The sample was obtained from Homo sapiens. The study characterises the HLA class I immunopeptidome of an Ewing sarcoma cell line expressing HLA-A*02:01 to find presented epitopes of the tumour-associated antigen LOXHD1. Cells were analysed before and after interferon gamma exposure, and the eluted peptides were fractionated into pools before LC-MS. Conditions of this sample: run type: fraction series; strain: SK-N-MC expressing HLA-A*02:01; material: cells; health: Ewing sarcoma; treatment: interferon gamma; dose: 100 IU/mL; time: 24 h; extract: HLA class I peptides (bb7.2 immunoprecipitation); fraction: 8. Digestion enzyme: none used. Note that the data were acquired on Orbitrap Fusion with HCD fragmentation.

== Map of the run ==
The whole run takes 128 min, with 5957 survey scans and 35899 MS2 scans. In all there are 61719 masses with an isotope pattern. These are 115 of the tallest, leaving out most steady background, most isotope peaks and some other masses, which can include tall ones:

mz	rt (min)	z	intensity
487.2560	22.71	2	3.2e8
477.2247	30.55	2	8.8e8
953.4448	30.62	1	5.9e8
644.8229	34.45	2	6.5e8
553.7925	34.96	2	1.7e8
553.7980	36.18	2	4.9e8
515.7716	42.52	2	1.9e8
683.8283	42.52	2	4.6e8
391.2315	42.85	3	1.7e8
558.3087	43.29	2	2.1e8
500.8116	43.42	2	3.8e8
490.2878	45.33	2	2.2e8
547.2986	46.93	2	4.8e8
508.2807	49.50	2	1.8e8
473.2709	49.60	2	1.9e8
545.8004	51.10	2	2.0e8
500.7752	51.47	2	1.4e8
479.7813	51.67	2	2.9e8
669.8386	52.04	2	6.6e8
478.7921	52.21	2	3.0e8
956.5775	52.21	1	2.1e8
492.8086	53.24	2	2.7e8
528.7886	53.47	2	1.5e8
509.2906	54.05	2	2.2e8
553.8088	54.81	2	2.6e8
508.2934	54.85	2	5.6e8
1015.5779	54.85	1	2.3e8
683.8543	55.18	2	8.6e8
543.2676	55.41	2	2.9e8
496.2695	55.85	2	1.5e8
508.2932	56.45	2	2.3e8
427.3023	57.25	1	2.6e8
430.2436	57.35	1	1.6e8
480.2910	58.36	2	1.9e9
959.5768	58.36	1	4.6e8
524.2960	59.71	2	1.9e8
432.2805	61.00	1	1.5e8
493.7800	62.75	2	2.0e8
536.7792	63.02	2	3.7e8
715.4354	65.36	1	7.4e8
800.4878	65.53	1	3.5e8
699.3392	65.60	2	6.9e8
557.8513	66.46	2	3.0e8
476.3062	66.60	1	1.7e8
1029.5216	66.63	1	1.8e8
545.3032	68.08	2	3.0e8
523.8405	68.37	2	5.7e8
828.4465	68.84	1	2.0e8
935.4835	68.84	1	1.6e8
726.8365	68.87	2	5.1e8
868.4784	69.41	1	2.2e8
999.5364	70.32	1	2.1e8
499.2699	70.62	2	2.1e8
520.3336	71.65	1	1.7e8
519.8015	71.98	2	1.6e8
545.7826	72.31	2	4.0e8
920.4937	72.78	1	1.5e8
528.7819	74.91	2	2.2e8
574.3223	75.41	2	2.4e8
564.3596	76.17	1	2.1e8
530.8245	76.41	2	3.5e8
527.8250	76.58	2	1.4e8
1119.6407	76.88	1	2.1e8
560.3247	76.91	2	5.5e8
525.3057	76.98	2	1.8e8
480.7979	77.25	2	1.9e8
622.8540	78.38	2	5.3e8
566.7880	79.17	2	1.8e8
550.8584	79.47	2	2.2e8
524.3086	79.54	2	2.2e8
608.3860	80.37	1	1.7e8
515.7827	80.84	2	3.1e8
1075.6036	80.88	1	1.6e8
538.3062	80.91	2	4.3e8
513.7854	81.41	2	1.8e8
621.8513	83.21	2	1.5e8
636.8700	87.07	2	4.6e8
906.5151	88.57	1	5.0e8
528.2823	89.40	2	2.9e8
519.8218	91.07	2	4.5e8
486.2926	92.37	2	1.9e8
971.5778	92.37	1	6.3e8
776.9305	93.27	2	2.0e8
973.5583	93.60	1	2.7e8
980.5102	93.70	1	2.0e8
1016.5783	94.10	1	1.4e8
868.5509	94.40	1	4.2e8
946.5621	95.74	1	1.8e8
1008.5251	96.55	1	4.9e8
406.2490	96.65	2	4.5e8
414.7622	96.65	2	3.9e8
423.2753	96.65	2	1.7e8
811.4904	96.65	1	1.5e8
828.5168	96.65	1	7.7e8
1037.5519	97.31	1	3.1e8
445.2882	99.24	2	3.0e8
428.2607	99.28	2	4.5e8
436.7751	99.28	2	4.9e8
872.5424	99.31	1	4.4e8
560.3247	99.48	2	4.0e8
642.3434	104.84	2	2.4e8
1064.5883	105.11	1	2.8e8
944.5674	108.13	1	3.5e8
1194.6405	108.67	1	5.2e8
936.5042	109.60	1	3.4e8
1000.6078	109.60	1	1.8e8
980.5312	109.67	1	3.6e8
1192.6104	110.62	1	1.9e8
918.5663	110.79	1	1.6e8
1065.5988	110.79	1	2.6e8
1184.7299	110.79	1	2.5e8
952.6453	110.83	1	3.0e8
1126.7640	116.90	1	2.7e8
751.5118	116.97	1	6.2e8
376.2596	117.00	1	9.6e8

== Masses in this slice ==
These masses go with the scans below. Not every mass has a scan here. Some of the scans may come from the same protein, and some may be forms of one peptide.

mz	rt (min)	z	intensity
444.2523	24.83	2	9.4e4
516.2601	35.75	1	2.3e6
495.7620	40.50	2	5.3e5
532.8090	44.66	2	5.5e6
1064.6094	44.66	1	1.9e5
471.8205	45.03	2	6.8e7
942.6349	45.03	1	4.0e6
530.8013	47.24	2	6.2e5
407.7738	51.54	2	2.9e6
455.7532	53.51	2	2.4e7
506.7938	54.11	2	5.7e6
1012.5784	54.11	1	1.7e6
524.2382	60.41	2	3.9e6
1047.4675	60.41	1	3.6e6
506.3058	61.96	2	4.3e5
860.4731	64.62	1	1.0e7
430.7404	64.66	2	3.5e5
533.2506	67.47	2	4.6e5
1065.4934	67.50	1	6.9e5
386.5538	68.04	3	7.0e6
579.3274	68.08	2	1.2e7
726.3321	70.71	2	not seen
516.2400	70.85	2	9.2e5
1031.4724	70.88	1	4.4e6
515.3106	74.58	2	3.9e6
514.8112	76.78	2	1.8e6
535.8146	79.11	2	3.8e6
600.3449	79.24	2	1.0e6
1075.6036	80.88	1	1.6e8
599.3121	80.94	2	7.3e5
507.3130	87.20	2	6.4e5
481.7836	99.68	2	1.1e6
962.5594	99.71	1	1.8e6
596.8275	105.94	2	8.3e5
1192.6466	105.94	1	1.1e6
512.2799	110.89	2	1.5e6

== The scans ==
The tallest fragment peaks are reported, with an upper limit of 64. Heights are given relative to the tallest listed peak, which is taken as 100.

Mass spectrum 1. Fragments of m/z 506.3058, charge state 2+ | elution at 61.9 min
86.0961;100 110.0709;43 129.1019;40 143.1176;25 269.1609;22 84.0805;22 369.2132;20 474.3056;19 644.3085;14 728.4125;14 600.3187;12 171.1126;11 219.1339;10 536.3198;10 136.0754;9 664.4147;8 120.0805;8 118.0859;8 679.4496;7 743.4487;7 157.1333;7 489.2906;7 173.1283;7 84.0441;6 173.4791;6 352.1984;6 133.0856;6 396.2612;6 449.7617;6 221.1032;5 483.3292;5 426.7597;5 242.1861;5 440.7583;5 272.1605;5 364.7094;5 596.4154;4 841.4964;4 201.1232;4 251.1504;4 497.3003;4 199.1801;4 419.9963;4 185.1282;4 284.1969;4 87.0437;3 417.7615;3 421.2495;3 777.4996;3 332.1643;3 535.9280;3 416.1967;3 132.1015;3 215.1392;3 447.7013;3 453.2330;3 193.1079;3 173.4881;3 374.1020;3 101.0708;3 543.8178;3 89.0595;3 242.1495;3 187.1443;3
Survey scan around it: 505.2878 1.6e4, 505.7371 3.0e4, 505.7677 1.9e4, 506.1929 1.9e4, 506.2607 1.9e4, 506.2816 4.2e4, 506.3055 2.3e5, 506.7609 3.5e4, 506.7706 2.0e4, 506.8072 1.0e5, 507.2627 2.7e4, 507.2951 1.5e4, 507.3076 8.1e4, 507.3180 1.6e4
Call: GLIKAIM[+15.9949]HL
Assignment confidence: near certain
Other possibilities: none found
Fragment assignments:
132.1015,y1
269.1609,y2
416.1967,y3
600.3187,y5
728.4125,y6
364.7094,y6(2+)
841.4964,y7
421.2495,y7(2+)
171.1126,b2
284.1969,b3
483.3292,b5
596.4154,b6
743.4487,b7
440.7583,b8(2+)
251.1504,y2-H2O
352.1984,y3-CH4SO
536.3198,y5-CH4SO
664.4147,y6-CH4SO
777.4996,y7-CH4SO
679.4496,b7-CH4SO
143.1176,a2
474.3056,parent-CH4SO(2+)
497.3003,parent-H2O(2+)
157.1333,internal AI-CO
185.1282,internal AI
242.1861,internal IK
332.1643,internal AIM[+15.9949]
84.0805,immonium K-NH3
86.0961,immonium L/I
110.0709,immonium H

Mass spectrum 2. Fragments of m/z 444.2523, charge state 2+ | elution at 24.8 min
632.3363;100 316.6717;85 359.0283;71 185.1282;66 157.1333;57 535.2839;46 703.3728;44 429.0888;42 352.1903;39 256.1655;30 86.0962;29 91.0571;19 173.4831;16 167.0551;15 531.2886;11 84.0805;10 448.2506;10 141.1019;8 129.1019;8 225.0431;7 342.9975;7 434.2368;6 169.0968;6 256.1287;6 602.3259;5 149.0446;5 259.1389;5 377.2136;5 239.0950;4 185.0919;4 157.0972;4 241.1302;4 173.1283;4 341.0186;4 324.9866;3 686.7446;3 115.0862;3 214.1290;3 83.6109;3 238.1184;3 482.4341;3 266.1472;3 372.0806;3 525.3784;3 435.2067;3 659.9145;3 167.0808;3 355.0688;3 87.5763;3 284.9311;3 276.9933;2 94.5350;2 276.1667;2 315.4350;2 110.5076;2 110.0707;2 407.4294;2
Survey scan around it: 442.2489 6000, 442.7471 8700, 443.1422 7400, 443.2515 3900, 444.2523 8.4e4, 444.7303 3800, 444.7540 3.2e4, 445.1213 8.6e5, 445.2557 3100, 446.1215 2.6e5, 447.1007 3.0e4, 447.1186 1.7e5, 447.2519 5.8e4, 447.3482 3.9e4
Call: ALAPSATRT
Assignment confidence: near certain
Other possibilities: none found
Fragment assignments:
276.1667,y2
377.2136,y3
448.2506,y4
535.2839,y5
632.3363,y6
316.6717,y6(2+)
703.3728,y7
352.1903,y7(2+)
185.1282,b2
256.1655,b3
259.1389,y2-NH3
157.1333,a2
141.1019,internal AP-CO
157.0972,internal PS-CO
167.0808,internal PS-H2O
169.0968,internal AP
185.0919,internal PS
238.1184,internal APS-H2O
256.1287,internal APS
86.0962,immonium L/I

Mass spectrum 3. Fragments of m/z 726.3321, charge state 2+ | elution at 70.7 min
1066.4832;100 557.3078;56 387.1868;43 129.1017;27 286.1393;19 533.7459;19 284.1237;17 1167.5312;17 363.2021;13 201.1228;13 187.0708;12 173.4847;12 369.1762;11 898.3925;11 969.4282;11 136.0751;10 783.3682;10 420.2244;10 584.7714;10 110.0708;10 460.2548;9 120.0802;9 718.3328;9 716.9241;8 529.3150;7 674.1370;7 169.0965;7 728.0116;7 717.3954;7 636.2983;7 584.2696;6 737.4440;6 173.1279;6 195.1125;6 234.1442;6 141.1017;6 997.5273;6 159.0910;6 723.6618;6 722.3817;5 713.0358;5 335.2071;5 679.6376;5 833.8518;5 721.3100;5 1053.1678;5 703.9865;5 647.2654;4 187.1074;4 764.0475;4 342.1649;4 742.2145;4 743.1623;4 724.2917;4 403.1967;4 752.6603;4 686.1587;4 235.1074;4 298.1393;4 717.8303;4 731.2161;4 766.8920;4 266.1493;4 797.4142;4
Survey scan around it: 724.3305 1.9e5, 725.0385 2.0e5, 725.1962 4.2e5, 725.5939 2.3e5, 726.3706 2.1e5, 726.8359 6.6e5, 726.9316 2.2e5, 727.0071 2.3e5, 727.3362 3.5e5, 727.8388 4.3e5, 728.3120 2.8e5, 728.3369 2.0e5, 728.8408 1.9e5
Call: unidentified

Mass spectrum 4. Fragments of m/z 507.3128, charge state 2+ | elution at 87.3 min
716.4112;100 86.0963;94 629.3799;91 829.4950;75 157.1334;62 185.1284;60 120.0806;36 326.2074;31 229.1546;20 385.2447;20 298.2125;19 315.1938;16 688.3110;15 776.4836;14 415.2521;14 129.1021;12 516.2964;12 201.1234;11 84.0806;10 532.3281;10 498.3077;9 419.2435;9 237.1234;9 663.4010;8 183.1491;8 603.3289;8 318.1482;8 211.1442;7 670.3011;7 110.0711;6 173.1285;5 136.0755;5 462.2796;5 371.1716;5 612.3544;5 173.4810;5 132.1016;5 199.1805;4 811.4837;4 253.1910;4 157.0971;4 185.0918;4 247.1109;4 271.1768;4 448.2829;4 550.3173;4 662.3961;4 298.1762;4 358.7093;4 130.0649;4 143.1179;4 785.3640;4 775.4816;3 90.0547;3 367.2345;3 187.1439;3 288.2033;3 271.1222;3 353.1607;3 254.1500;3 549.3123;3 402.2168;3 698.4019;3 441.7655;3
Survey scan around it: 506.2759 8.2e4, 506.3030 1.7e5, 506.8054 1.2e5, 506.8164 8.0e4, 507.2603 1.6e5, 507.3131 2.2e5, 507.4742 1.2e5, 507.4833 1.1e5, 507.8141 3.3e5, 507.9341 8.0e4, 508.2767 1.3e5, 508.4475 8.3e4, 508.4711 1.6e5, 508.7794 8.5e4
Call: ALLSPLMRL
Assignment confidence: near certain
Other possibilities: none found
Fragment assignments:
132.1016,y1
288.2033,y2
419.2435,y3
532.3281,y4
629.3799,y5
315.1938,y5(2+)
716.4112,y6
358.7093,y6(2+)
829.4950,y7
415.2521,y7(2+)
185.1284,b2
298.2125,b3
385.2447,b4
441.7655,b8(2+)
271.1768,y2-NH3
402.2168,y3-NH3
612.3544,y5-NH3
698.4019,y6-H2O
811.4837,y7-H2O
367.2345,b4-H2O
157.1334,a2
498.3077,parent-H2O(2+)
157.0971,internal SP-CO
173.1285,internal LS-CO
183.1491,internal PL-CO
185.0918,internal SP
201.1234,internal LS
211.1442,internal PL
298.1762,internal LSP
86.0963,immonium L/I

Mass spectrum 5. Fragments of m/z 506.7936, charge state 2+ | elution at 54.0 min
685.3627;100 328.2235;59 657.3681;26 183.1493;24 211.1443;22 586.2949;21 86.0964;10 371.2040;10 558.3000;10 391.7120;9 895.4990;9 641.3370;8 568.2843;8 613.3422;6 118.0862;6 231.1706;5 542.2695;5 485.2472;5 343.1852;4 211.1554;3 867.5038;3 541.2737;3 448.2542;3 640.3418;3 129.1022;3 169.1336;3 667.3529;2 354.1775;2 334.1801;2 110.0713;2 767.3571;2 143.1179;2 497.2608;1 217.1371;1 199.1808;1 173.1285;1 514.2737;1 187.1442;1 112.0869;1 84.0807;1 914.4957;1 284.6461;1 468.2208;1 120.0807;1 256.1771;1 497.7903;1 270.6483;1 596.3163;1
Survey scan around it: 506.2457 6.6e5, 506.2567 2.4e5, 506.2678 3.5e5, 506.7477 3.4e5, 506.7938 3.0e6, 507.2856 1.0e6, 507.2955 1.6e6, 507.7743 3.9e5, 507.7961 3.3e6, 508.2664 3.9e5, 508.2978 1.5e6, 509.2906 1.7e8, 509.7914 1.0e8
Call: RVDNTVPLV
Assignment confidence: near certain
Other possibilities: none found
Fragment assignments:
118.0862,y1
231.1706,y2
328.2235,y3
256.1771,b2
371.2040,b3
485.2472,b4
586.2949,b5
685.3627,b6
343.1852,b6(2+)
391.7120,b7(2+)
895.4990,b8
448.2542,b8(2+)
354.1775,b3-NH3
468.2208,b4-NH3
568.2843,b5-H2O
284.6461,b5-H2O(2+)
667.3529,b6-H2O
334.1801,b6-H2O(2+)
558.3000,a5
657.3681,a6
867.5038,a8
497.7903,parent-H2O(2+)
183.1493,internal PL-CO
211.1443,internal PL
86.0964,immonium L/I
112.0869,immonium R-NH3

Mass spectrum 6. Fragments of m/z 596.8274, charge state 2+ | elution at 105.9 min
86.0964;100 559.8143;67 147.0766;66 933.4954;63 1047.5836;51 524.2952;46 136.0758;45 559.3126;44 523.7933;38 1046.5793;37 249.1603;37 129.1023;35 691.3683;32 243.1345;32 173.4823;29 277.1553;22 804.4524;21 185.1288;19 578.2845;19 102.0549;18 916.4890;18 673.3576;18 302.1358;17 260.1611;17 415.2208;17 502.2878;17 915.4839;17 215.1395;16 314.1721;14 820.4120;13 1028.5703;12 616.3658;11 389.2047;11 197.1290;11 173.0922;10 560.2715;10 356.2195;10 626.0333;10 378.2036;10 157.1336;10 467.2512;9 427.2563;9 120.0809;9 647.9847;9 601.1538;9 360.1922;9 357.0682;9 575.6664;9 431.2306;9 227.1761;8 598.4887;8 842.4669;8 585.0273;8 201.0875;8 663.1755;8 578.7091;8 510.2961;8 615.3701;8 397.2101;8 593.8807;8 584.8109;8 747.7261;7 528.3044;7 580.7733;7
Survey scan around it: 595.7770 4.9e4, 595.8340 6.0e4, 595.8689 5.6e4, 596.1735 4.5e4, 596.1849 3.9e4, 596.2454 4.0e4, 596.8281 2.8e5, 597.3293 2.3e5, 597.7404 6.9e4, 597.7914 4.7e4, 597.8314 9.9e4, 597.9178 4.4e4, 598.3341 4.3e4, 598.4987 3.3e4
Call: YLTAEILELAG
Assignment confidence: near certain
Other possibilities: none found
Fragment assignments:
147.0766,y2
260.1611,y3
389.2047,y4
502.2878,y5
615.3701,y6
277.1553,b2
378.2036,b3
578.2845,b5
691.3683,b6
804.4524,b7
933.4954,b8
1046.5793,b9
360.1922,b3-H2O
431.2306,b4-H2O
560.2715,b5-H2O
673.3576,b6-H2O
915.4839,b8-H2O
1028.5703,b9-H2O
249.1603,a2
157.1336,internal LA-CO
173.0922,internal TA
185.1288,internal LA
197.1290,internal LT-H2O
201.0875,internal AE
215.1395,internal LT
227.1761,internal IL
243.1345,internal EI
302.1358,internal TAE
314.1721,internal AEI
356.2195,internal EIL
415.2208,internal LTAE
427.2563,internal AEIL
86.0964,immonium L/I
102.0549,immonium E
136.0758,immonium Y
916.4890,b8-H2O iso1

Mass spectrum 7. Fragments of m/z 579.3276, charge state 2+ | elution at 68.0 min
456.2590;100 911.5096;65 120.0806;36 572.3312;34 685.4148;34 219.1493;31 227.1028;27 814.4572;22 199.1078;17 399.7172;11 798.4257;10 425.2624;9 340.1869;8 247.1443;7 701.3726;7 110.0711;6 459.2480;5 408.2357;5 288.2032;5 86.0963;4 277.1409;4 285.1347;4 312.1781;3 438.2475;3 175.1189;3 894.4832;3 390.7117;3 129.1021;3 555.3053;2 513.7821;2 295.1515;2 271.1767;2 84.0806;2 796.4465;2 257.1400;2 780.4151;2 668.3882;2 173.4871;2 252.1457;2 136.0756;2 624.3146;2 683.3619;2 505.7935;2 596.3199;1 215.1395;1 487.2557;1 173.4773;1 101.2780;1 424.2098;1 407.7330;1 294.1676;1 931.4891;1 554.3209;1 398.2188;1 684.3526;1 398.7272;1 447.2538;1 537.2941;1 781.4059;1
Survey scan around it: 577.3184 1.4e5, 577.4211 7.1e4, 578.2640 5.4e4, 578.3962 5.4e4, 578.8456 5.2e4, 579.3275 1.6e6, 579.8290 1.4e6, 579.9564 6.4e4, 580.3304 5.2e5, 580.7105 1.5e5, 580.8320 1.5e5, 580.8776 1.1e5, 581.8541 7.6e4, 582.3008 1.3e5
Call: FVPEIFHRI
Assignment confidence: near certain
Other possibilities: none found
Fragment assignments:
288.2032,y2
425.2624,y3
572.3312,y4
685.4148,y5
814.4572,y6
407.7330,y6(2+)
911.5096,y7
456.2590,y7(2+)
505.7935,y8(2+)
247.1443,b2
513.7821,b8(2+)
271.1767,y2-NH3
408.2357,y3-NH3
554.3209,y4-H2O
555.3053,y4-NH3
668.3882,y5-NH3
796.4465,y6-H2O
398.7272,y6-H2O(2+)
894.4832,y7-NH3
447.2538,y7-H2O(2+)
219.1493,a2
199.1078,internal PE-CO
227.1028,internal PE
257.1400,internal FH-CO
285.1347,internal FH
294.1676,internal HR
340.1869,internal PEI
398.2188,internal IFH
487.2557,internal PEIF
624.3146,internal PEIFH
780.4151,internal PEIFHR
86.0963,immonium L/I
110.0711,immonium H
120.0806,immonium F

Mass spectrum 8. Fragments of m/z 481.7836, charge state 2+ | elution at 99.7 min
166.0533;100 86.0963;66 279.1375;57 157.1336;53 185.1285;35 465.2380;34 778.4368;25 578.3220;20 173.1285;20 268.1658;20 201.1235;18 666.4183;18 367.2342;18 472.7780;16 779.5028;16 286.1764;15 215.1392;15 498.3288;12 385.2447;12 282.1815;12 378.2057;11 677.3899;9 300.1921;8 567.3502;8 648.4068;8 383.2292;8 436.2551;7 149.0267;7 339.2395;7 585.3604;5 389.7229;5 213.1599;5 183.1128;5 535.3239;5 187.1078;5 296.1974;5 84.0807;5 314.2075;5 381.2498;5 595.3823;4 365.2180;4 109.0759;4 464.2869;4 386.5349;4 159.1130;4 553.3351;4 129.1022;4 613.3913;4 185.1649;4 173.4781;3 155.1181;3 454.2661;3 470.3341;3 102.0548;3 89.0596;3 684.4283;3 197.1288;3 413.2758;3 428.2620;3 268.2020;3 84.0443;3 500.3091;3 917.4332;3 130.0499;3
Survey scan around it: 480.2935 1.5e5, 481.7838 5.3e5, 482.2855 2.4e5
Call: ALTVLSVLM[+15.9949]
Assignment confidence: near certain
Other possibilities: none found
Fragment assignments:
166.0533,y1
279.1375,y2
378.2057,y3
465.2380,y4
578.3220,y5
677.3899,y6
778.4368,y7
185.1285,b2
286.1764,b3
385.2447,b4
498.3288,b5
585.3604,b6
684.4283,b7
102.0548,y1-CH4SO
215.1392,y2-CH4SO
314.2075,y3-CH4SO
613.3913,y6-CH4SO
268.1658,b3-H2O
367.2342,b4-H2O
567.3502,b6-H2O
666.4183,b7-H2O
779.5028,b8-H2O
157.1336,a2
470.3341,a5
472.7780,parent-H2O(2+)
159.1130,internal SV-CO
173.1285,internal TV-CO
183.1128,internal TV-H2O
185.1649,internal VL-CO
187.1078,internal SV
201.1235,internal TV
213.1599,internal VL
282.1815,internal VLS-H2O
300.1921,internal VLS
413.2758,internal LSVL
86.0963,immonium L/I

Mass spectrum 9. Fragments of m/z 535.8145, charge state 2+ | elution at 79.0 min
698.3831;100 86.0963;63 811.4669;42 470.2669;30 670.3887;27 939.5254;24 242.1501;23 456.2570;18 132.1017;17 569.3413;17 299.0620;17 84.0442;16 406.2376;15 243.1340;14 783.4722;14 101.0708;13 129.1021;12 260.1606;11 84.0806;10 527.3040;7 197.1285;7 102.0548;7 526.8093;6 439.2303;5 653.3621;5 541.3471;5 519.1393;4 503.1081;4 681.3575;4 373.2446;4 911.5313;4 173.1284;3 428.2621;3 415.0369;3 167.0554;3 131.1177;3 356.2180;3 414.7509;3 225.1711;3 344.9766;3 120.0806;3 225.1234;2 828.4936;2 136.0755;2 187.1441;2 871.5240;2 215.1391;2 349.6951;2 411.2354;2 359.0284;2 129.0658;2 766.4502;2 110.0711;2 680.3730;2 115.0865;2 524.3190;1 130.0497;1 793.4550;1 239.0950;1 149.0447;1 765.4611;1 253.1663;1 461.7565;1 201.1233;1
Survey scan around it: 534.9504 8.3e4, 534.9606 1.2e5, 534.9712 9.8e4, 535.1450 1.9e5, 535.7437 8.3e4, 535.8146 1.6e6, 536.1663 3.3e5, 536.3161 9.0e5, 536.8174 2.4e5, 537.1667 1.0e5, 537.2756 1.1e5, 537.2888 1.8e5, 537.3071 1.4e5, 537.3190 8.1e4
Call: RLGELELQL
Assignment confidence: very likely
Other possibilities: DRALLELQL (long shot)
More than one peptide fits the precursor and some of the fragments.
Fragment assignments (top candidate):
132.1017,y1
260.1606,y2
373.2446,y3
456.2570,b4
569.3413,b5
698.3831,b6
349.6951,b6(2+)
811.4669,b7
406.2376,b7(2+)
939.5254,b8
470.2669,b8(2+)
242.1501,y2-H2O
243.1340,y2-NH3
356.2180,y3-NH3
253.1663,b2-NH3
439.2303,b4-NH3
680.3730,b6-H2O
681.3575,b6-NH3
793.4550,b7-H2O
461.7565,b8-NH3(2+)
428.2621,a4
541.3471,a5
670.3887,a6
783.4722,a7
911.5313,a8
526.8093,parent-H2O(2+)
527.3040,parent-NH3(2+)
84.0442,immonium E-H2O
86.0963,immonium L/I
101.0708,immonium Q
102.0548,immonium E

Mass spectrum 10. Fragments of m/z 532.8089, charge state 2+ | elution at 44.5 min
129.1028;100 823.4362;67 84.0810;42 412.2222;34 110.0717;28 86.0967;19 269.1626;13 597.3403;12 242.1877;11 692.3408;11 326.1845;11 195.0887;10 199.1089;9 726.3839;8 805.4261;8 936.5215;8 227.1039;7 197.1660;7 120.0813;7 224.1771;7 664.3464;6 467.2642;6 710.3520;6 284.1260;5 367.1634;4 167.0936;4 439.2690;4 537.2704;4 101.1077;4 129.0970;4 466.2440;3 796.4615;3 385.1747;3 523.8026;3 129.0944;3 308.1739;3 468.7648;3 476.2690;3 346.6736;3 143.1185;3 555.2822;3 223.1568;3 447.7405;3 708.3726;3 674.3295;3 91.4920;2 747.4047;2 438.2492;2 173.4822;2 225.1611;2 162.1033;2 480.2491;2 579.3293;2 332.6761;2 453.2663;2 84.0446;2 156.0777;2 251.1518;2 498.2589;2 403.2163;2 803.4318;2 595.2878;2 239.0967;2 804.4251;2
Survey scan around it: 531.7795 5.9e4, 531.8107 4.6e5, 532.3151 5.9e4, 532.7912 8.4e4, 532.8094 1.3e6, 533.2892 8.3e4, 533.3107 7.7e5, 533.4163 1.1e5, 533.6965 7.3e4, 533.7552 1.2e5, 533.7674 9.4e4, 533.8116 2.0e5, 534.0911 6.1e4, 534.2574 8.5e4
Call: KLPEGTLGHI
Assignment confidence: near certain
Other possibilities: none found
Fragment assignments:
269.1626,y2
326.1845,y3
439.2690,y4
597.3403,y6
726.3839,y7
823.4362,y8
412.2222,y8(2+)
936.5215,y9
468.7648,y9(2+)
242.1877,b2
796.4615,b8
467.2642,b9(2+)
251.1518,y2-H2O
308.1739,y3-H2O
579.3293,y6-H2O
708.3726,y7-H2O
805.4261,y8-H2O
403.2163,y8-H2O(2+)
224.1771,b2-H2O
225.1611,b2-NH3
101.1077,a1
523.8026,parent-H2O(2+)
167.0936,internal GH-CO
195.0887,internal GH
199.1089,internal PE-CO
227.1039,internal PE
284.1260,internal PEG
385.1747,internal PEGT
498.2589,internal PEGTL
555.2822,internal PEGTLG
84.0446,immonium E-H2O
84.0810,immonium K-NH3
86.0967,immonium L/I
110.0717,immonium H

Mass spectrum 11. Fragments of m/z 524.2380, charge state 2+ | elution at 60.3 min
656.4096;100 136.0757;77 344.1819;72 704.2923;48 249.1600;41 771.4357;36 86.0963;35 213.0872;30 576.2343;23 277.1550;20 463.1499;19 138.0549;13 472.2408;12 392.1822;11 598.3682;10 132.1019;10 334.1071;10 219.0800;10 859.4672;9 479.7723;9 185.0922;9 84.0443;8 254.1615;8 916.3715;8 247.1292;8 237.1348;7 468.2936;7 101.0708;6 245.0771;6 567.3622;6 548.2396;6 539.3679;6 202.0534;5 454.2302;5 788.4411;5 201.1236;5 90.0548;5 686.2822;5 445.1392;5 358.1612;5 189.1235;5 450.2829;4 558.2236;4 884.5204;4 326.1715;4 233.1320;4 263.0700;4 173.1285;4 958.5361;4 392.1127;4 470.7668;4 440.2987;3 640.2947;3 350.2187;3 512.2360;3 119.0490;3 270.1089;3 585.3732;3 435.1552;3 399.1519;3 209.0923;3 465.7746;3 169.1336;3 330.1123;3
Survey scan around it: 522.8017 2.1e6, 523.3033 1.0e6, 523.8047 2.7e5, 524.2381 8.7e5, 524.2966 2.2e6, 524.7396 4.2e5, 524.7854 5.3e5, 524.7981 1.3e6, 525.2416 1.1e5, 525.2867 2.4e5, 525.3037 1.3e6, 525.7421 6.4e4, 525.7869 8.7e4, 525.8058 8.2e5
Call: AM[+15.9949]DEIQPDL
Assignment confidence: near certain
Other possibilities: none found
Fragment assignments:
132.1019,y1
247.1292,y2
344.1819,y3
472.2408,y4
219.0800,b2
334.1071,b3
463.1499,b4
576.2343,b5
704.2923,b6
916.3715,b8
326.1715,y3-H2O
454.2302,y4-H2O
270.1089,b3-CH4SO
399.1519,b4-CH4SO
445.1392,b4-H2O
512.2360,b5-CH4SO
558.2236,b5-H2O
640.2947,b6-CH4SO
686.2822,b6-H2O
435.1552,a4
548.2396,a5
358.1612,internal DEI
392.1127,internal M[+15.9949]DE
84.0443,immonium E-H2O
86.0963,immonium L/I
101.0708,immonium Q

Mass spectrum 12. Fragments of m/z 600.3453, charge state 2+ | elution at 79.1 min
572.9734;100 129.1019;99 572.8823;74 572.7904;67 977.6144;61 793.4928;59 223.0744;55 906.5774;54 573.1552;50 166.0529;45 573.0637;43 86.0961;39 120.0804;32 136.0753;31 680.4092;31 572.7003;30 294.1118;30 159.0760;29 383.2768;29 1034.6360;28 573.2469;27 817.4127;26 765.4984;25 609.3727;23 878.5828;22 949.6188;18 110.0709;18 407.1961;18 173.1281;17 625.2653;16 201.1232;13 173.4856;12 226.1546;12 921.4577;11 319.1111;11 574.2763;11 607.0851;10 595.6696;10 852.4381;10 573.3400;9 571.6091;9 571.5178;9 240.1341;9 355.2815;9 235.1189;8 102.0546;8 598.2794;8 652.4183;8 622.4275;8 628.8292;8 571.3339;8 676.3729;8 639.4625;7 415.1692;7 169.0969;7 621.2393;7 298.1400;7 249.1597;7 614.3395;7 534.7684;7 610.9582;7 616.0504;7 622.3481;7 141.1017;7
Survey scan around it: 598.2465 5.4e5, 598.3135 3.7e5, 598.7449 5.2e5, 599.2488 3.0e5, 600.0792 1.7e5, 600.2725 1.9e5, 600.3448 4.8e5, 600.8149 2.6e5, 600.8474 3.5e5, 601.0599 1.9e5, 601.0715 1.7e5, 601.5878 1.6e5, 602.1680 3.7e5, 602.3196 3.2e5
Call: RLIPEALLAGM[+15.9949]
Assignment confidence: near certain
Other possibilities: none found
Fragment assignments:
166.0529,y1
223.0744,y2
294.1118,y3
407.1961,y4
817.4127,y8
383.2768,b3
609.3727,b5
680.4092,b6
793.4928,b7
906.5774,b8
977.6144,b9
1034.6360,b10
159.0760,y2-CH4SO
355.2815,a3
652.4183,a6
765.4984,a7
878.5828,a8
949.6188,a9
298.1400,internal PEA
86.0961,immonium L/I
102.0546,immonium E

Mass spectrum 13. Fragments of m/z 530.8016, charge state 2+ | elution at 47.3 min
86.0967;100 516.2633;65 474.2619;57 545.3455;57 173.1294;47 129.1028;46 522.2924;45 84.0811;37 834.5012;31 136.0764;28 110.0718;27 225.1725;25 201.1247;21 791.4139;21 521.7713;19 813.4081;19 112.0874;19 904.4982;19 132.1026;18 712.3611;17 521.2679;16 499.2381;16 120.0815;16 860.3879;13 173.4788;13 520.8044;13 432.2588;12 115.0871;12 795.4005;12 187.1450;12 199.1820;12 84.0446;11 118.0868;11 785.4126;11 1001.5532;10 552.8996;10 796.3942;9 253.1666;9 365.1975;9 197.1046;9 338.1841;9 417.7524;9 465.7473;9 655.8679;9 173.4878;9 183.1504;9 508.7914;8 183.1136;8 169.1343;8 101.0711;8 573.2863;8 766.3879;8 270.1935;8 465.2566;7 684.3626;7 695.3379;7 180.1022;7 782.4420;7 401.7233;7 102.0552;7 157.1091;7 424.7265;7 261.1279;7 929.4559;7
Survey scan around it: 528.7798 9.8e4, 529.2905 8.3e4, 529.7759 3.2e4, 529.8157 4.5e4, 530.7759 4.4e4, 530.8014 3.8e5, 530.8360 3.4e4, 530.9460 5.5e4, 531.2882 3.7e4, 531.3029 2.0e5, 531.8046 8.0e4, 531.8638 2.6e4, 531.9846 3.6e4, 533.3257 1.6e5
Call: RLMDGRTVL
Assignment confidence: near certain
Other possibilities: none found
Fragment assignments:
132.1026,y1
545.3455,y5
791.4139,y7
904.4982,y8
270.1935,b2
516.2633,b4
573.2863,b5
365.1975,b6(2+)
465.2566,b8(2+)
253.1666,b2-NH3
499.2381,b4-NH3
712.3611,b6-NH3
813.4081,b7-NH3
522.2924,parent-NH3(2+)
86.0967,immonium L/I
112.0874,immonium R-NH3

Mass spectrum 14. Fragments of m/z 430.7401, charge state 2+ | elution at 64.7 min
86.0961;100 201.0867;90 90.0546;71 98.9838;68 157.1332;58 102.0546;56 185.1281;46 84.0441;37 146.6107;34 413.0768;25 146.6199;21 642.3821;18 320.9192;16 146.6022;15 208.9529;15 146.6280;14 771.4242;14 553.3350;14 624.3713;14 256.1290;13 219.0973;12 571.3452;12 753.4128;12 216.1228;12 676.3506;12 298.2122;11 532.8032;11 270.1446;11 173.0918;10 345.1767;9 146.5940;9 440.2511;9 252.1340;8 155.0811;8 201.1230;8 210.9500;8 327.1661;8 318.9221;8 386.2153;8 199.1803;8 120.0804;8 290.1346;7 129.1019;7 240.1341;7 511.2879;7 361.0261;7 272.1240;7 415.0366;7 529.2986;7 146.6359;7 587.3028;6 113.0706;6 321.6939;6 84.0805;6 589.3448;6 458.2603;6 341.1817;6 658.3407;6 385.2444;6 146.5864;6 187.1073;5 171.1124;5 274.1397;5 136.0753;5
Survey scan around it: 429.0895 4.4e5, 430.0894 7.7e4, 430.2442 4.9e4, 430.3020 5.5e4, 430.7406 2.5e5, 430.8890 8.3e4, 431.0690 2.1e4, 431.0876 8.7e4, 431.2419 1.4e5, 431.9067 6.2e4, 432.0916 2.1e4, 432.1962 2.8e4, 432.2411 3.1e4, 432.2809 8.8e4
Call: ALLSSVAEA
Assignment confidence: near certain
Other possibilities: none found
Fragment assignments:
90.0546,y1
219.0973,y2
290.1346,y3
676.3506,y7
185.1281,b2
298.2122,b3
385.2444,b4
571.3452,b6
642.3821,b7
771.4242,b8
201.0867,y2-H2O
272.1240,y3-H2O
658.3407,y7-H2O
553.3350,b6-H2O
624.3713,b7-H2O
753.4128,b8-H2O
157.1332,a2
171.1124,internal VA
187.1073,internal SV
201.1230,internal LS
256.1290,internal SSV-H2O
274.1397,internal SSV
345.1767,internal SSVA
84.0441,immonium E-H2O
86.0961,immonium L/I
102.0546,immonium E

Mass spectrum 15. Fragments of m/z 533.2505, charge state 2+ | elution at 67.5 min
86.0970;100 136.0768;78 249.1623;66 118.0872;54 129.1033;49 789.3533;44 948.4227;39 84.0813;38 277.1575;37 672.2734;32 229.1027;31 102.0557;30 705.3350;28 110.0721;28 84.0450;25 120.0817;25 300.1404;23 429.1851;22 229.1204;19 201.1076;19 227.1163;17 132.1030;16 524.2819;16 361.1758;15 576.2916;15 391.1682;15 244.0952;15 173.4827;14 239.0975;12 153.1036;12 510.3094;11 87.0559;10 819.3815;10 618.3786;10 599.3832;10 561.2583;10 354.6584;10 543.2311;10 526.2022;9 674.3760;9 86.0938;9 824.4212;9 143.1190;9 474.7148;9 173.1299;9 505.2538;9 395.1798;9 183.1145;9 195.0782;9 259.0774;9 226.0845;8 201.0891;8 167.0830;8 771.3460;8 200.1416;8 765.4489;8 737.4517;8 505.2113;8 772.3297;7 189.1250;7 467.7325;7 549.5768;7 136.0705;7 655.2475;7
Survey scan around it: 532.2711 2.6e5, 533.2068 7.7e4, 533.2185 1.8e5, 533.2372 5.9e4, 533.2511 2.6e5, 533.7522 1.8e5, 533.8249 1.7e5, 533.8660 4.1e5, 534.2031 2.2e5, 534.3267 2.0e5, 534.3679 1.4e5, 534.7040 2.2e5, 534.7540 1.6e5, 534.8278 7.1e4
Call: YLPMAENEV
Assignment confidence: near certain
Other possibilities: none found
Fragment assignments:
118.0872,y1
361.1758,y3
561.2583,y5
789.3533,y7
277.1575,b2
505.2538,b4
576.2916,b5
705.3350,b6
819.3815,b7
948.4227,b8
229.1204,y2-H2O
771.3460,y7-H2O
772.3297,y7-NH3
249.1623,a2
201.0891,internal AE
201.1076,internal PM-CO
226.0845,internal EN-H2O
229.1027,internal PM
244.0952,internal EN
300.1404,internal PMA
429.1851,internal PMAE
543.2311,internal PMAEN
672.2734,internal PMAENE
84.0450,immonium E-H2O
86.0970,immonium L/I
87.0559,immonium N
102.0557,immonium E
136.0768,immonium Y

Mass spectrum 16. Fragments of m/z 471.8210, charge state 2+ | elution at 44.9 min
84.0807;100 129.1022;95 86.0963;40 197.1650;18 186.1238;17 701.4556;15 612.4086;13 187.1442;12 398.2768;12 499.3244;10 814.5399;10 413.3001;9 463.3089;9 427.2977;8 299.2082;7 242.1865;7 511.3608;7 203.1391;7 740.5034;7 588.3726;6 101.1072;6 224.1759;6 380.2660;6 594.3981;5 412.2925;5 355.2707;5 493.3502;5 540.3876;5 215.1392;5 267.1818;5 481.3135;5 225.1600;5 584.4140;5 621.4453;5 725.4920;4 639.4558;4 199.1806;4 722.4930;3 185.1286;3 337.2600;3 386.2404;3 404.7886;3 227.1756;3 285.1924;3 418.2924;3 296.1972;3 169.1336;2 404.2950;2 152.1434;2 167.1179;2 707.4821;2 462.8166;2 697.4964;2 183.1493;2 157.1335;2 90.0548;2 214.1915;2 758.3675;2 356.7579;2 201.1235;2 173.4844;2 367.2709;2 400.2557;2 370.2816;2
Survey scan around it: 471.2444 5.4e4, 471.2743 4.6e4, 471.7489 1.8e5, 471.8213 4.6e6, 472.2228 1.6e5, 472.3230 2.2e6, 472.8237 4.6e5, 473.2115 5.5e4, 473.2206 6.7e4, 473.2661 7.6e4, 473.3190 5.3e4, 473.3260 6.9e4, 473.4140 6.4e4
Call: KLLGKVTIA
Assignment confidence: near certain
Other possibilities: none found
Fragment assignments:
90.0548,y1
203.1391,y2
588.3726,y6
701.4556,y7
814.5399,y8
242.1865,b2
355.2707,b3
412.2925,b4
540.3876,b5
639.4558,b6
740.5034,b7
427.2977,b8(2+)
185.1286,y2-H2O
224.1759,b2-H2O
225.1600,b2-NH3
337.2600,b3-H2O
621.4453,b6-H2O
722.4930,b7-H2O
418.2924,b8-H2O(2+)
101.1072,a1
214.1915,a2
462.8166,parent-H2O(2+)
463.3089,parent-NH3(2+)
285.1924,internal GKV
299.2082,internal LGK
386.2404,internal GKVT
398.2768,internal LGKV
84.0807,immonium K-NH3
86.0963,immonium L/I

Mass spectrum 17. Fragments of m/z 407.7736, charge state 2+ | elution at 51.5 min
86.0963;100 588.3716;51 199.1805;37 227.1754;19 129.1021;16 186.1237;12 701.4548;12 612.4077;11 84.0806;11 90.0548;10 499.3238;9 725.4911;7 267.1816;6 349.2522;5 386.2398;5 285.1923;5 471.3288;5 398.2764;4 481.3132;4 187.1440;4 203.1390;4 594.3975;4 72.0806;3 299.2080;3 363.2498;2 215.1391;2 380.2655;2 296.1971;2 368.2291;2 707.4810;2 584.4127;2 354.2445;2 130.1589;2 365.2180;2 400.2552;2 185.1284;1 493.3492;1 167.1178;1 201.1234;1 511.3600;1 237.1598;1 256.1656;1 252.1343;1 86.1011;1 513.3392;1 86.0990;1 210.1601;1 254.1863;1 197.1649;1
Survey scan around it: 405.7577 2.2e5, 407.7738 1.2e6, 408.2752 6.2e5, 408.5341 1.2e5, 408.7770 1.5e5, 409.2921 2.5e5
Compared with scan 16, this peptide measures about 128.09 Da lighter. Recurring here: scan 16's y1, y2, y6 and y7. Shifted by that mass, divided by the ion's charge: scan 16's b3 to 227.1754 (b2 here), b6 to 511.3600 (b5 here), b7 to 612.4077 (b6 here), b8(2+) to 363.2498 (b7(2+) here).
Call: LLGKVTIA
Assignment confidence: likely
Other possibilities: LLKGVTIA (long shot)
More than one peptide fits the precursor and some of the fragments.
Fragment assignments (top candidate):
90.0548,y1
203.1390,y2
588.3716,y6
701.4548,y7
227.1754,b2
511.3600,b5
612.4077,b6
725.4911,b7
363.2498,b7(2+)
185.1284,y2-H2O
513.3392,y5-H2O
493.3492,b5-H2O
594.3975,b6-H2O
707.4810,b7-H2O
354.2445,b7-H2O(2+)
199.1805,a2
584.4127,a6
186.1237,internal GK
187.1440,internal TI-CO
201.1234,internal VT
215.1391,internal TI
285.1923,internal GKV
299.2080,internal LGK
386.2398,internal GKVT
398.2764,internal LGKV
72.0806,immonium V
84.0806,immonium K-NH3
86.0963,immonium L/I

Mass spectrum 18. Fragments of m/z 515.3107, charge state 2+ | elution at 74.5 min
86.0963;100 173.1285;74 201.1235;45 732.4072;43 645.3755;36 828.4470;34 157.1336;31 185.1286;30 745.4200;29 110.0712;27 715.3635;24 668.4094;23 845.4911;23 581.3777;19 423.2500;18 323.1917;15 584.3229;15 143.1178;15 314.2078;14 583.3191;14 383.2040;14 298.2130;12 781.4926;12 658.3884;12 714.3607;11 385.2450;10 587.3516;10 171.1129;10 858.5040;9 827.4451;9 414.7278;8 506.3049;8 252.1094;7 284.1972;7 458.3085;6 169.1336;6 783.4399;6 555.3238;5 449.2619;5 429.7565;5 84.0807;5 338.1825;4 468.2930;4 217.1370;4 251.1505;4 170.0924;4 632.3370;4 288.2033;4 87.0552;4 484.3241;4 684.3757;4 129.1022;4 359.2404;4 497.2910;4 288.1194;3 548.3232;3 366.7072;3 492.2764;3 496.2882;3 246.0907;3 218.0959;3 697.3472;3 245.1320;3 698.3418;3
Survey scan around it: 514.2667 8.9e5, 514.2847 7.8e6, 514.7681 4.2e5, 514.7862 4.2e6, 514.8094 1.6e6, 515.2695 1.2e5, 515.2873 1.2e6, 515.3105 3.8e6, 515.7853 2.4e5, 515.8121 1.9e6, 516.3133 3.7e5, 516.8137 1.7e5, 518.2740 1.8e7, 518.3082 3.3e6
Relative to scan 4, the neutral mass is about 16.00 Da heavier. Recurring here: scan 4's b2, b3, b4 and y2. Shifted by that mass, divided by the ion's charge: scan 4's y4 to 548.3232, y5 to 645.3755, y5(2+) to 323.1917, y6 to 732.4072, y6(2+) to 366.7072.
Call: ALLSPLM[+15.9949]RL
Assignment confidence: near certain
Other possibilities: none found
Fragment assignments:
288.2033,y2
548.3232,y4
645.3755,y5
323.1917,y5(2+)
732.4072,y6
366.7072,y6(2+)
845.4911,y7
423.2500,y7(2+)
185.1286,b2
298.2130,b3
385.2450,b4
484.3241,y4-CH4SO
581.3777,y5-CH4SO
668.4094,y6-CH4SO
781.4926,y7-CH4SO
157.1336,a2
506.3049,parent-H2O(2+)
314.2078,internal LLS
86.0963,immonium L/I
Probable second peptide in the scan: GLLSAEVARL, 2+, precursor 514.81. Ions: b2 171.1129, b3 284.1972, y3 359.2404, y4 458.3085, y5 587.3516, y6 658.3884, y7 745.4200, y8 858.5040

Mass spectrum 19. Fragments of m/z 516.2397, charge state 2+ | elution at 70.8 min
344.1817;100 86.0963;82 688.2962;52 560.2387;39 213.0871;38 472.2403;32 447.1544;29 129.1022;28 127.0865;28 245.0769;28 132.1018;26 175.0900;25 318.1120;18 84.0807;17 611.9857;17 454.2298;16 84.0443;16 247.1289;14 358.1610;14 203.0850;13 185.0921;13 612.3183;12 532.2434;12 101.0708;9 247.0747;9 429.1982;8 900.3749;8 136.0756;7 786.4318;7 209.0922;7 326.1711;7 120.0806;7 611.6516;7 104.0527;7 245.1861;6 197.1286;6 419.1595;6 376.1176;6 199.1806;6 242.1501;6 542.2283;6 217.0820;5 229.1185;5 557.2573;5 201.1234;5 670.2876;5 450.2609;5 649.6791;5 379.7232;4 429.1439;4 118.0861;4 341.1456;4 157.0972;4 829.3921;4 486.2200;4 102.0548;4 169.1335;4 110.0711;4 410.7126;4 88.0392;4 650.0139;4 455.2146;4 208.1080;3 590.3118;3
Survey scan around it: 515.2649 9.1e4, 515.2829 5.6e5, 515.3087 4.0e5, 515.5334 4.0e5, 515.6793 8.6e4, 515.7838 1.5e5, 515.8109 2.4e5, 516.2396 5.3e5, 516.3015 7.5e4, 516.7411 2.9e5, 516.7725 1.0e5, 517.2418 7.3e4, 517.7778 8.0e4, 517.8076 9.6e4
Against scan 11, this peptide measures about 16.00 Da lighter. Shared peaks include scan 11's y1, y2, y3 and y4. Moved by the same mass: scan 11's b2 to 203.0850, b3 to 318.1120, b4 to 447.1544, b5 to 560.2387, b6 to 688.2962.
Call: AMDEIQPDL
Assignment confidence: near certain
Other possibilities: none found
Fragment assignments:
132.1018,y1
247.1289,y2
344.1817,y3
472.2403,y4
829.3921,y7
203.0850,b2
318.1120,b3
447.1544,b4
560.2387,b5
688.2962,b6
900.3749,b8
229.1185,y2-H2O
326.1711,y3-H2O
454.2298,y4-H2O
455.2146,y4-NH3
429.1439,b4-H2O
542.2283,b5-H2O
670.2876,b6-H2O
175.0900,a2
419.1595,a4
532.2434,a5
185.0921,internal PD-CO
213.0871,internal PD
217.0820,internal DE-CO
242.1501,internal IQ
245.0769,internal DE
247.0747,internal MD
341.1456,internal QPD
358.1610,internal DEI
376.1176,internal MDE
486.2200,internal DEIQ
84.0443,immonium E-H2O
86.0963,immonium L/I
88.0392,immonium D
101.0708,immonium Q
102.0548,immonium E
104.0527,immonium M

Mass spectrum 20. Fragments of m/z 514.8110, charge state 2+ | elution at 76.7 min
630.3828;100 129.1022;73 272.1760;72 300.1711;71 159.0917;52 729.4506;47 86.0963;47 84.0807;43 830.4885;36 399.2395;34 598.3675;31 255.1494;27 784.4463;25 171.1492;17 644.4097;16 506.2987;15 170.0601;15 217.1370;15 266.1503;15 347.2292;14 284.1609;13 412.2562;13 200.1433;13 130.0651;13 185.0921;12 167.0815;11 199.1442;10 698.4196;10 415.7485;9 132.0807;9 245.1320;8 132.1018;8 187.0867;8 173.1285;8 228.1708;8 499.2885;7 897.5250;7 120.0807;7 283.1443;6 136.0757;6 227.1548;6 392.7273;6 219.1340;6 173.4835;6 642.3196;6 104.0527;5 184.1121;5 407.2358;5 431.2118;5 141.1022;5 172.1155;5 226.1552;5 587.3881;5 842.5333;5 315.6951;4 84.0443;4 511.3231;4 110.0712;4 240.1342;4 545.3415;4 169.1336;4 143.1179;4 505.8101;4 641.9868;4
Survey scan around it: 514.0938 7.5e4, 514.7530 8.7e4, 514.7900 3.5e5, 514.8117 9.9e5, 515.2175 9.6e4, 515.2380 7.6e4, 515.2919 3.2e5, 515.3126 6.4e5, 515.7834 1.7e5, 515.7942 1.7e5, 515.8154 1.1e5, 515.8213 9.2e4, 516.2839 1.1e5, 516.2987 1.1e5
Call: WLVPSVKSI
Assignment confidence: near certain
Other possibilities: none found
Fragment assignments:
132.1018,y1
219.1340,y2
347.2292,y3
630.3828,y6
315.6951,y6(2+)
729.4506,y7
842.5333,y8
300.1711,b2
399.2395,b3
897.5250,b8
272.1760,a2
505.8101,parent-H2O(2+)
506.2987,parent-NH3(2+)
167.0815,internal PS-H2O
185.0921,internal PS
228.1708,internal VK
266.1503,internal VPS-H2O
284.1609,internal VPS
412.2562,internal PSVK
499.2885,internal PSVKS
84.0807,immonium K-NH3
86.0963,immonium L/I
159.0917,immonium W

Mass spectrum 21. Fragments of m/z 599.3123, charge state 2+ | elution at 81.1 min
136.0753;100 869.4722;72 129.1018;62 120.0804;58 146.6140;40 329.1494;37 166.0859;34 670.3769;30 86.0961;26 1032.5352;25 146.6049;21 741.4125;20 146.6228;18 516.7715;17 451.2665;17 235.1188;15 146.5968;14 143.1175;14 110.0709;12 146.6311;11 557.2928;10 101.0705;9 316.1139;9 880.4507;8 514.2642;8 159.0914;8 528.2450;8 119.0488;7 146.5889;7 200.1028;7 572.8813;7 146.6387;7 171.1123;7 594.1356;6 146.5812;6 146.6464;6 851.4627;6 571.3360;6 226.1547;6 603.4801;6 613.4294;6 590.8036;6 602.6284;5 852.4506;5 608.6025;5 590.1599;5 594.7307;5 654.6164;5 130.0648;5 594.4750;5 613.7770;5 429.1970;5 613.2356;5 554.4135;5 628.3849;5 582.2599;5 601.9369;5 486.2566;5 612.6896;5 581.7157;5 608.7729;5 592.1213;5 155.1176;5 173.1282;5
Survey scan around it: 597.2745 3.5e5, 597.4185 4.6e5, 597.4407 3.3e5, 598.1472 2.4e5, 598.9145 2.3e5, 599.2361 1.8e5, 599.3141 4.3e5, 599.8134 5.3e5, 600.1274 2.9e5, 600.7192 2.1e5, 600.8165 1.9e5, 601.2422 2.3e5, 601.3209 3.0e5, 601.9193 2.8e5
Call: KLDEALAQYF
Assignment confidence: near certain
Other possibilities: none found
Fragment assignments:
166.0859,y1
329.1494,y2
528.2450,y4
486.2566,b4
557.2928,b5
670.3769,b6
741.4125,b7
869.4722,b8
1032.5352,b9
516.7715,b9(2+)
851.4627,b8-H2O
852.4506,b8-NH3
590.8036,parent-NH3(2+)
200.1028,internal AQ
316.1139,internal DEA
429.1970,internal LDEA
86.0961,immonium L/I
101.0705,immonium Q
120.0804,immonium F
136.0753,immonium Y

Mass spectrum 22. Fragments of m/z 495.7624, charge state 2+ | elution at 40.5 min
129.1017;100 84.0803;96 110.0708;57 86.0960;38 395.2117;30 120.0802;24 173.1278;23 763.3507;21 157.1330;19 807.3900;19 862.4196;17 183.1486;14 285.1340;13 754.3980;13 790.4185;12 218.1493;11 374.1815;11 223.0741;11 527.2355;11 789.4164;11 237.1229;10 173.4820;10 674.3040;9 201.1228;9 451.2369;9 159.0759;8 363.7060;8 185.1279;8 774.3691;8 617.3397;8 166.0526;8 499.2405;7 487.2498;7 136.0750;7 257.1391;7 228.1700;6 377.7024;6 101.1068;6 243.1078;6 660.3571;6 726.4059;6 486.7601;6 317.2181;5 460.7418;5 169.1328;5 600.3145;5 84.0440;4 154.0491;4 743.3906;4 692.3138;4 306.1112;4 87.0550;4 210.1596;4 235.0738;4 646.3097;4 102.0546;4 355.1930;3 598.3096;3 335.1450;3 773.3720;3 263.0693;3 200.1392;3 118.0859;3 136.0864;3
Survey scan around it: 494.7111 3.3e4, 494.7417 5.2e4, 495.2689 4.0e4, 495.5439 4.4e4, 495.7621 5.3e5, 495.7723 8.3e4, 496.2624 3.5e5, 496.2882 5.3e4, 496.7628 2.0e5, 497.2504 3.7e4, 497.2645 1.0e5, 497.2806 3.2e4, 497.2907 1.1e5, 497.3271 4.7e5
Call: KVAGNFHFA
Assignment confidence: near certain
Other possibilities: none found
Fragment assignments:
237.1229,y2
374.1815,y3
692.3138,y6
763.3507,y7
862.4196,y8
228.1700,b2
617.3397,b6
754.3980,b7
377.7024,b7(2+)
451.2369,b8(2+)
210.1596,b2-H2O
600.3145,b6-NH3
101.1068,a1
726.4059,a7
486.7601,parent-H2O(2+)
487.2498,parent-NH3(2+)
243.1078,internal AGN
84.0803,immonium K-NH3
87.0550,immonium N
110.0708,immonium H
120.0802,immonium F

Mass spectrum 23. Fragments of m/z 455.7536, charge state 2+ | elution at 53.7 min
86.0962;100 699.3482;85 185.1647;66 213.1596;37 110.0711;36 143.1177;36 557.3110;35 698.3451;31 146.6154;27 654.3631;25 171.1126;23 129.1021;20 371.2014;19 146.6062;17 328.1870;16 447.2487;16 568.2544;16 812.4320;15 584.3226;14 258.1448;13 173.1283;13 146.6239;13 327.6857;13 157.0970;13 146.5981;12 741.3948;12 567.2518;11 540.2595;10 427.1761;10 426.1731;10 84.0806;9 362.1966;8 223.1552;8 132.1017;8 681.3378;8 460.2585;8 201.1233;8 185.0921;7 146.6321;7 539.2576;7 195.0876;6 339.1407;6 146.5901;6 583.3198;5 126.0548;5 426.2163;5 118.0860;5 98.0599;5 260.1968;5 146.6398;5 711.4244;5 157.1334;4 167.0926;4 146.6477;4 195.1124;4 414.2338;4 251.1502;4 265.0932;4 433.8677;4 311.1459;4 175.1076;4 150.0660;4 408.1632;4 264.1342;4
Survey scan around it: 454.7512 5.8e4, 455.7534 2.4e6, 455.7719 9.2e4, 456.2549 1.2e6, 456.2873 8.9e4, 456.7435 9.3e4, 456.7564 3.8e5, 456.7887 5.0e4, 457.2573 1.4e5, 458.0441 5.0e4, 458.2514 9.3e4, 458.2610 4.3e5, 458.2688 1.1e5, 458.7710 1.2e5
Call: VLDLSHNL
Assignment confidence: toss-up
Other possibilities: VLDGSGHIL (long shot)
More than one peptide fits the precursor and some of the fragments.
Fragment assignments (top candidate):
132.1017,y1
583.3198,y5
698.3451,y6
213.1596,b2
328.1870,b3
185.1647,a2
339.1407,internal SHN
86.0962,immonium L/I
110.0711,immonium H

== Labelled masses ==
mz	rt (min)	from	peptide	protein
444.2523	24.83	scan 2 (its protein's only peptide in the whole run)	ALAPSATRT	CENPV (rests on one peptide)
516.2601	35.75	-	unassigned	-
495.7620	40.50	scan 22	KVAGNFHFA	ERGIC3
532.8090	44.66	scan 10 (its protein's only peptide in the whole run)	KLPEGTLGHI	PNPLA6 (rests on one peptide)
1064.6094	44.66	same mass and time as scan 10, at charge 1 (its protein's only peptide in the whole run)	KLPEGTLGHI	PNPLA6 (rests on one peptide)
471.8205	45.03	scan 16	KLLGKVTIA	H2AC7 (or a close relative)
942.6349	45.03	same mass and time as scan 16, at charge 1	KLLGKVTIA	H2AC7 (or a close relative)
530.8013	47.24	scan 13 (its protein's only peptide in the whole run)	RLMDGRTVL	ABCB10 (rests on one peptide)
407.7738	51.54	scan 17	LLGKVTIA (uncertain)	H2AC7 (or a close relative), if the peptide is right
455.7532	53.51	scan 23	VLDLSHNL (only a guess)	-
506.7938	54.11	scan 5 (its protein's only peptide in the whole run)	RVDNTVPLV	HIPK3 (rests on one peptide)
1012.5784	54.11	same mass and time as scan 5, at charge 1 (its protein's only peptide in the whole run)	RVDNTVPLV	HIPK3 (rests on one peptide)
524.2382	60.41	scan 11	AM[+15.9949]DEIQPDL	VPS28
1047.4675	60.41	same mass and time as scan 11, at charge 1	AM[+15.9949]DEIQPDL	VPS28
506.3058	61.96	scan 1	GLIKAIM[+15.9949]HL	FOCAD
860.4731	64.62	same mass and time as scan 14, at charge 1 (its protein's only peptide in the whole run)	ALLSSVAEA	ARTN (rests on one peptide)
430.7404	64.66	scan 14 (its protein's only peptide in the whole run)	ALLSSVAEA	ARTN (rests on one peptide)
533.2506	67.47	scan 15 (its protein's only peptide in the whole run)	YLPMAENEV	MOCS2 (rests on one peptide)
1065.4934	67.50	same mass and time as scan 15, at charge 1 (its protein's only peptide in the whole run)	YLPMAENEV	MOCS2 (rests on one peptide)
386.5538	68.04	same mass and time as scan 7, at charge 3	FVPEIFHRI	TOP3A
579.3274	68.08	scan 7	FVPEIFHRI	TOP3A
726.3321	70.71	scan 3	unassigned	-
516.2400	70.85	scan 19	AMDEIQPDL	VPS28
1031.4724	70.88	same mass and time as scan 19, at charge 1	AMDEIQPDL	VPS28
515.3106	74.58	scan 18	ALLSPLM[+15.9949]RL	FOCAD
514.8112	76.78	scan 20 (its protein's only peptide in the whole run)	WLVPSVKSI	FZD8 (rests on one peptide)
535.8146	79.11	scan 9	RLGELELQL	FOCAD
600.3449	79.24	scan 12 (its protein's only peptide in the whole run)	RLIPEALLAGM[+15.9949]	BEND3 (rests on one peptide)
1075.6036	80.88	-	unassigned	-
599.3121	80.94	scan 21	KLDEALAQYF	TOP3A
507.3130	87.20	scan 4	ALLSPLMRL	FOCAD
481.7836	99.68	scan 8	ALTVLSVLM[+15.9949]	GFRA2
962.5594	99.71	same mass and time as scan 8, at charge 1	ALTVLSVLM[+15.9949]	GFRA2
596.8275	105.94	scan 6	YLTAEILELAG	H2AC7 (or a close relative)
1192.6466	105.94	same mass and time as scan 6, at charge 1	YLTAEILELAG	H2AC7 (or a close relative)
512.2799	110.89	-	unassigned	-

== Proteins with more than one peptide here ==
- Scans 1, 4, 9 and 18: 3 peptides of Focadhesin (FOCAD, Q5VW36). These scans cover residues 100-108, 908-916 and 1410-1418 of its 1801 residues.
- Scans 6 and 16: 2 peptides of Histone H2A type 1-D (H2AC7, P20671). These scans cover residues 58-68 and 96-104 of its 130 residues. Each could also come from a close relative. Scan 17 may belong here too.
- Scans 7 and 21: 2 peptides of DNA topoisomerase 3-alpha (TOP3A, Q13472). These scans cover residues 262-270 and 626-635 of its 1001 residues.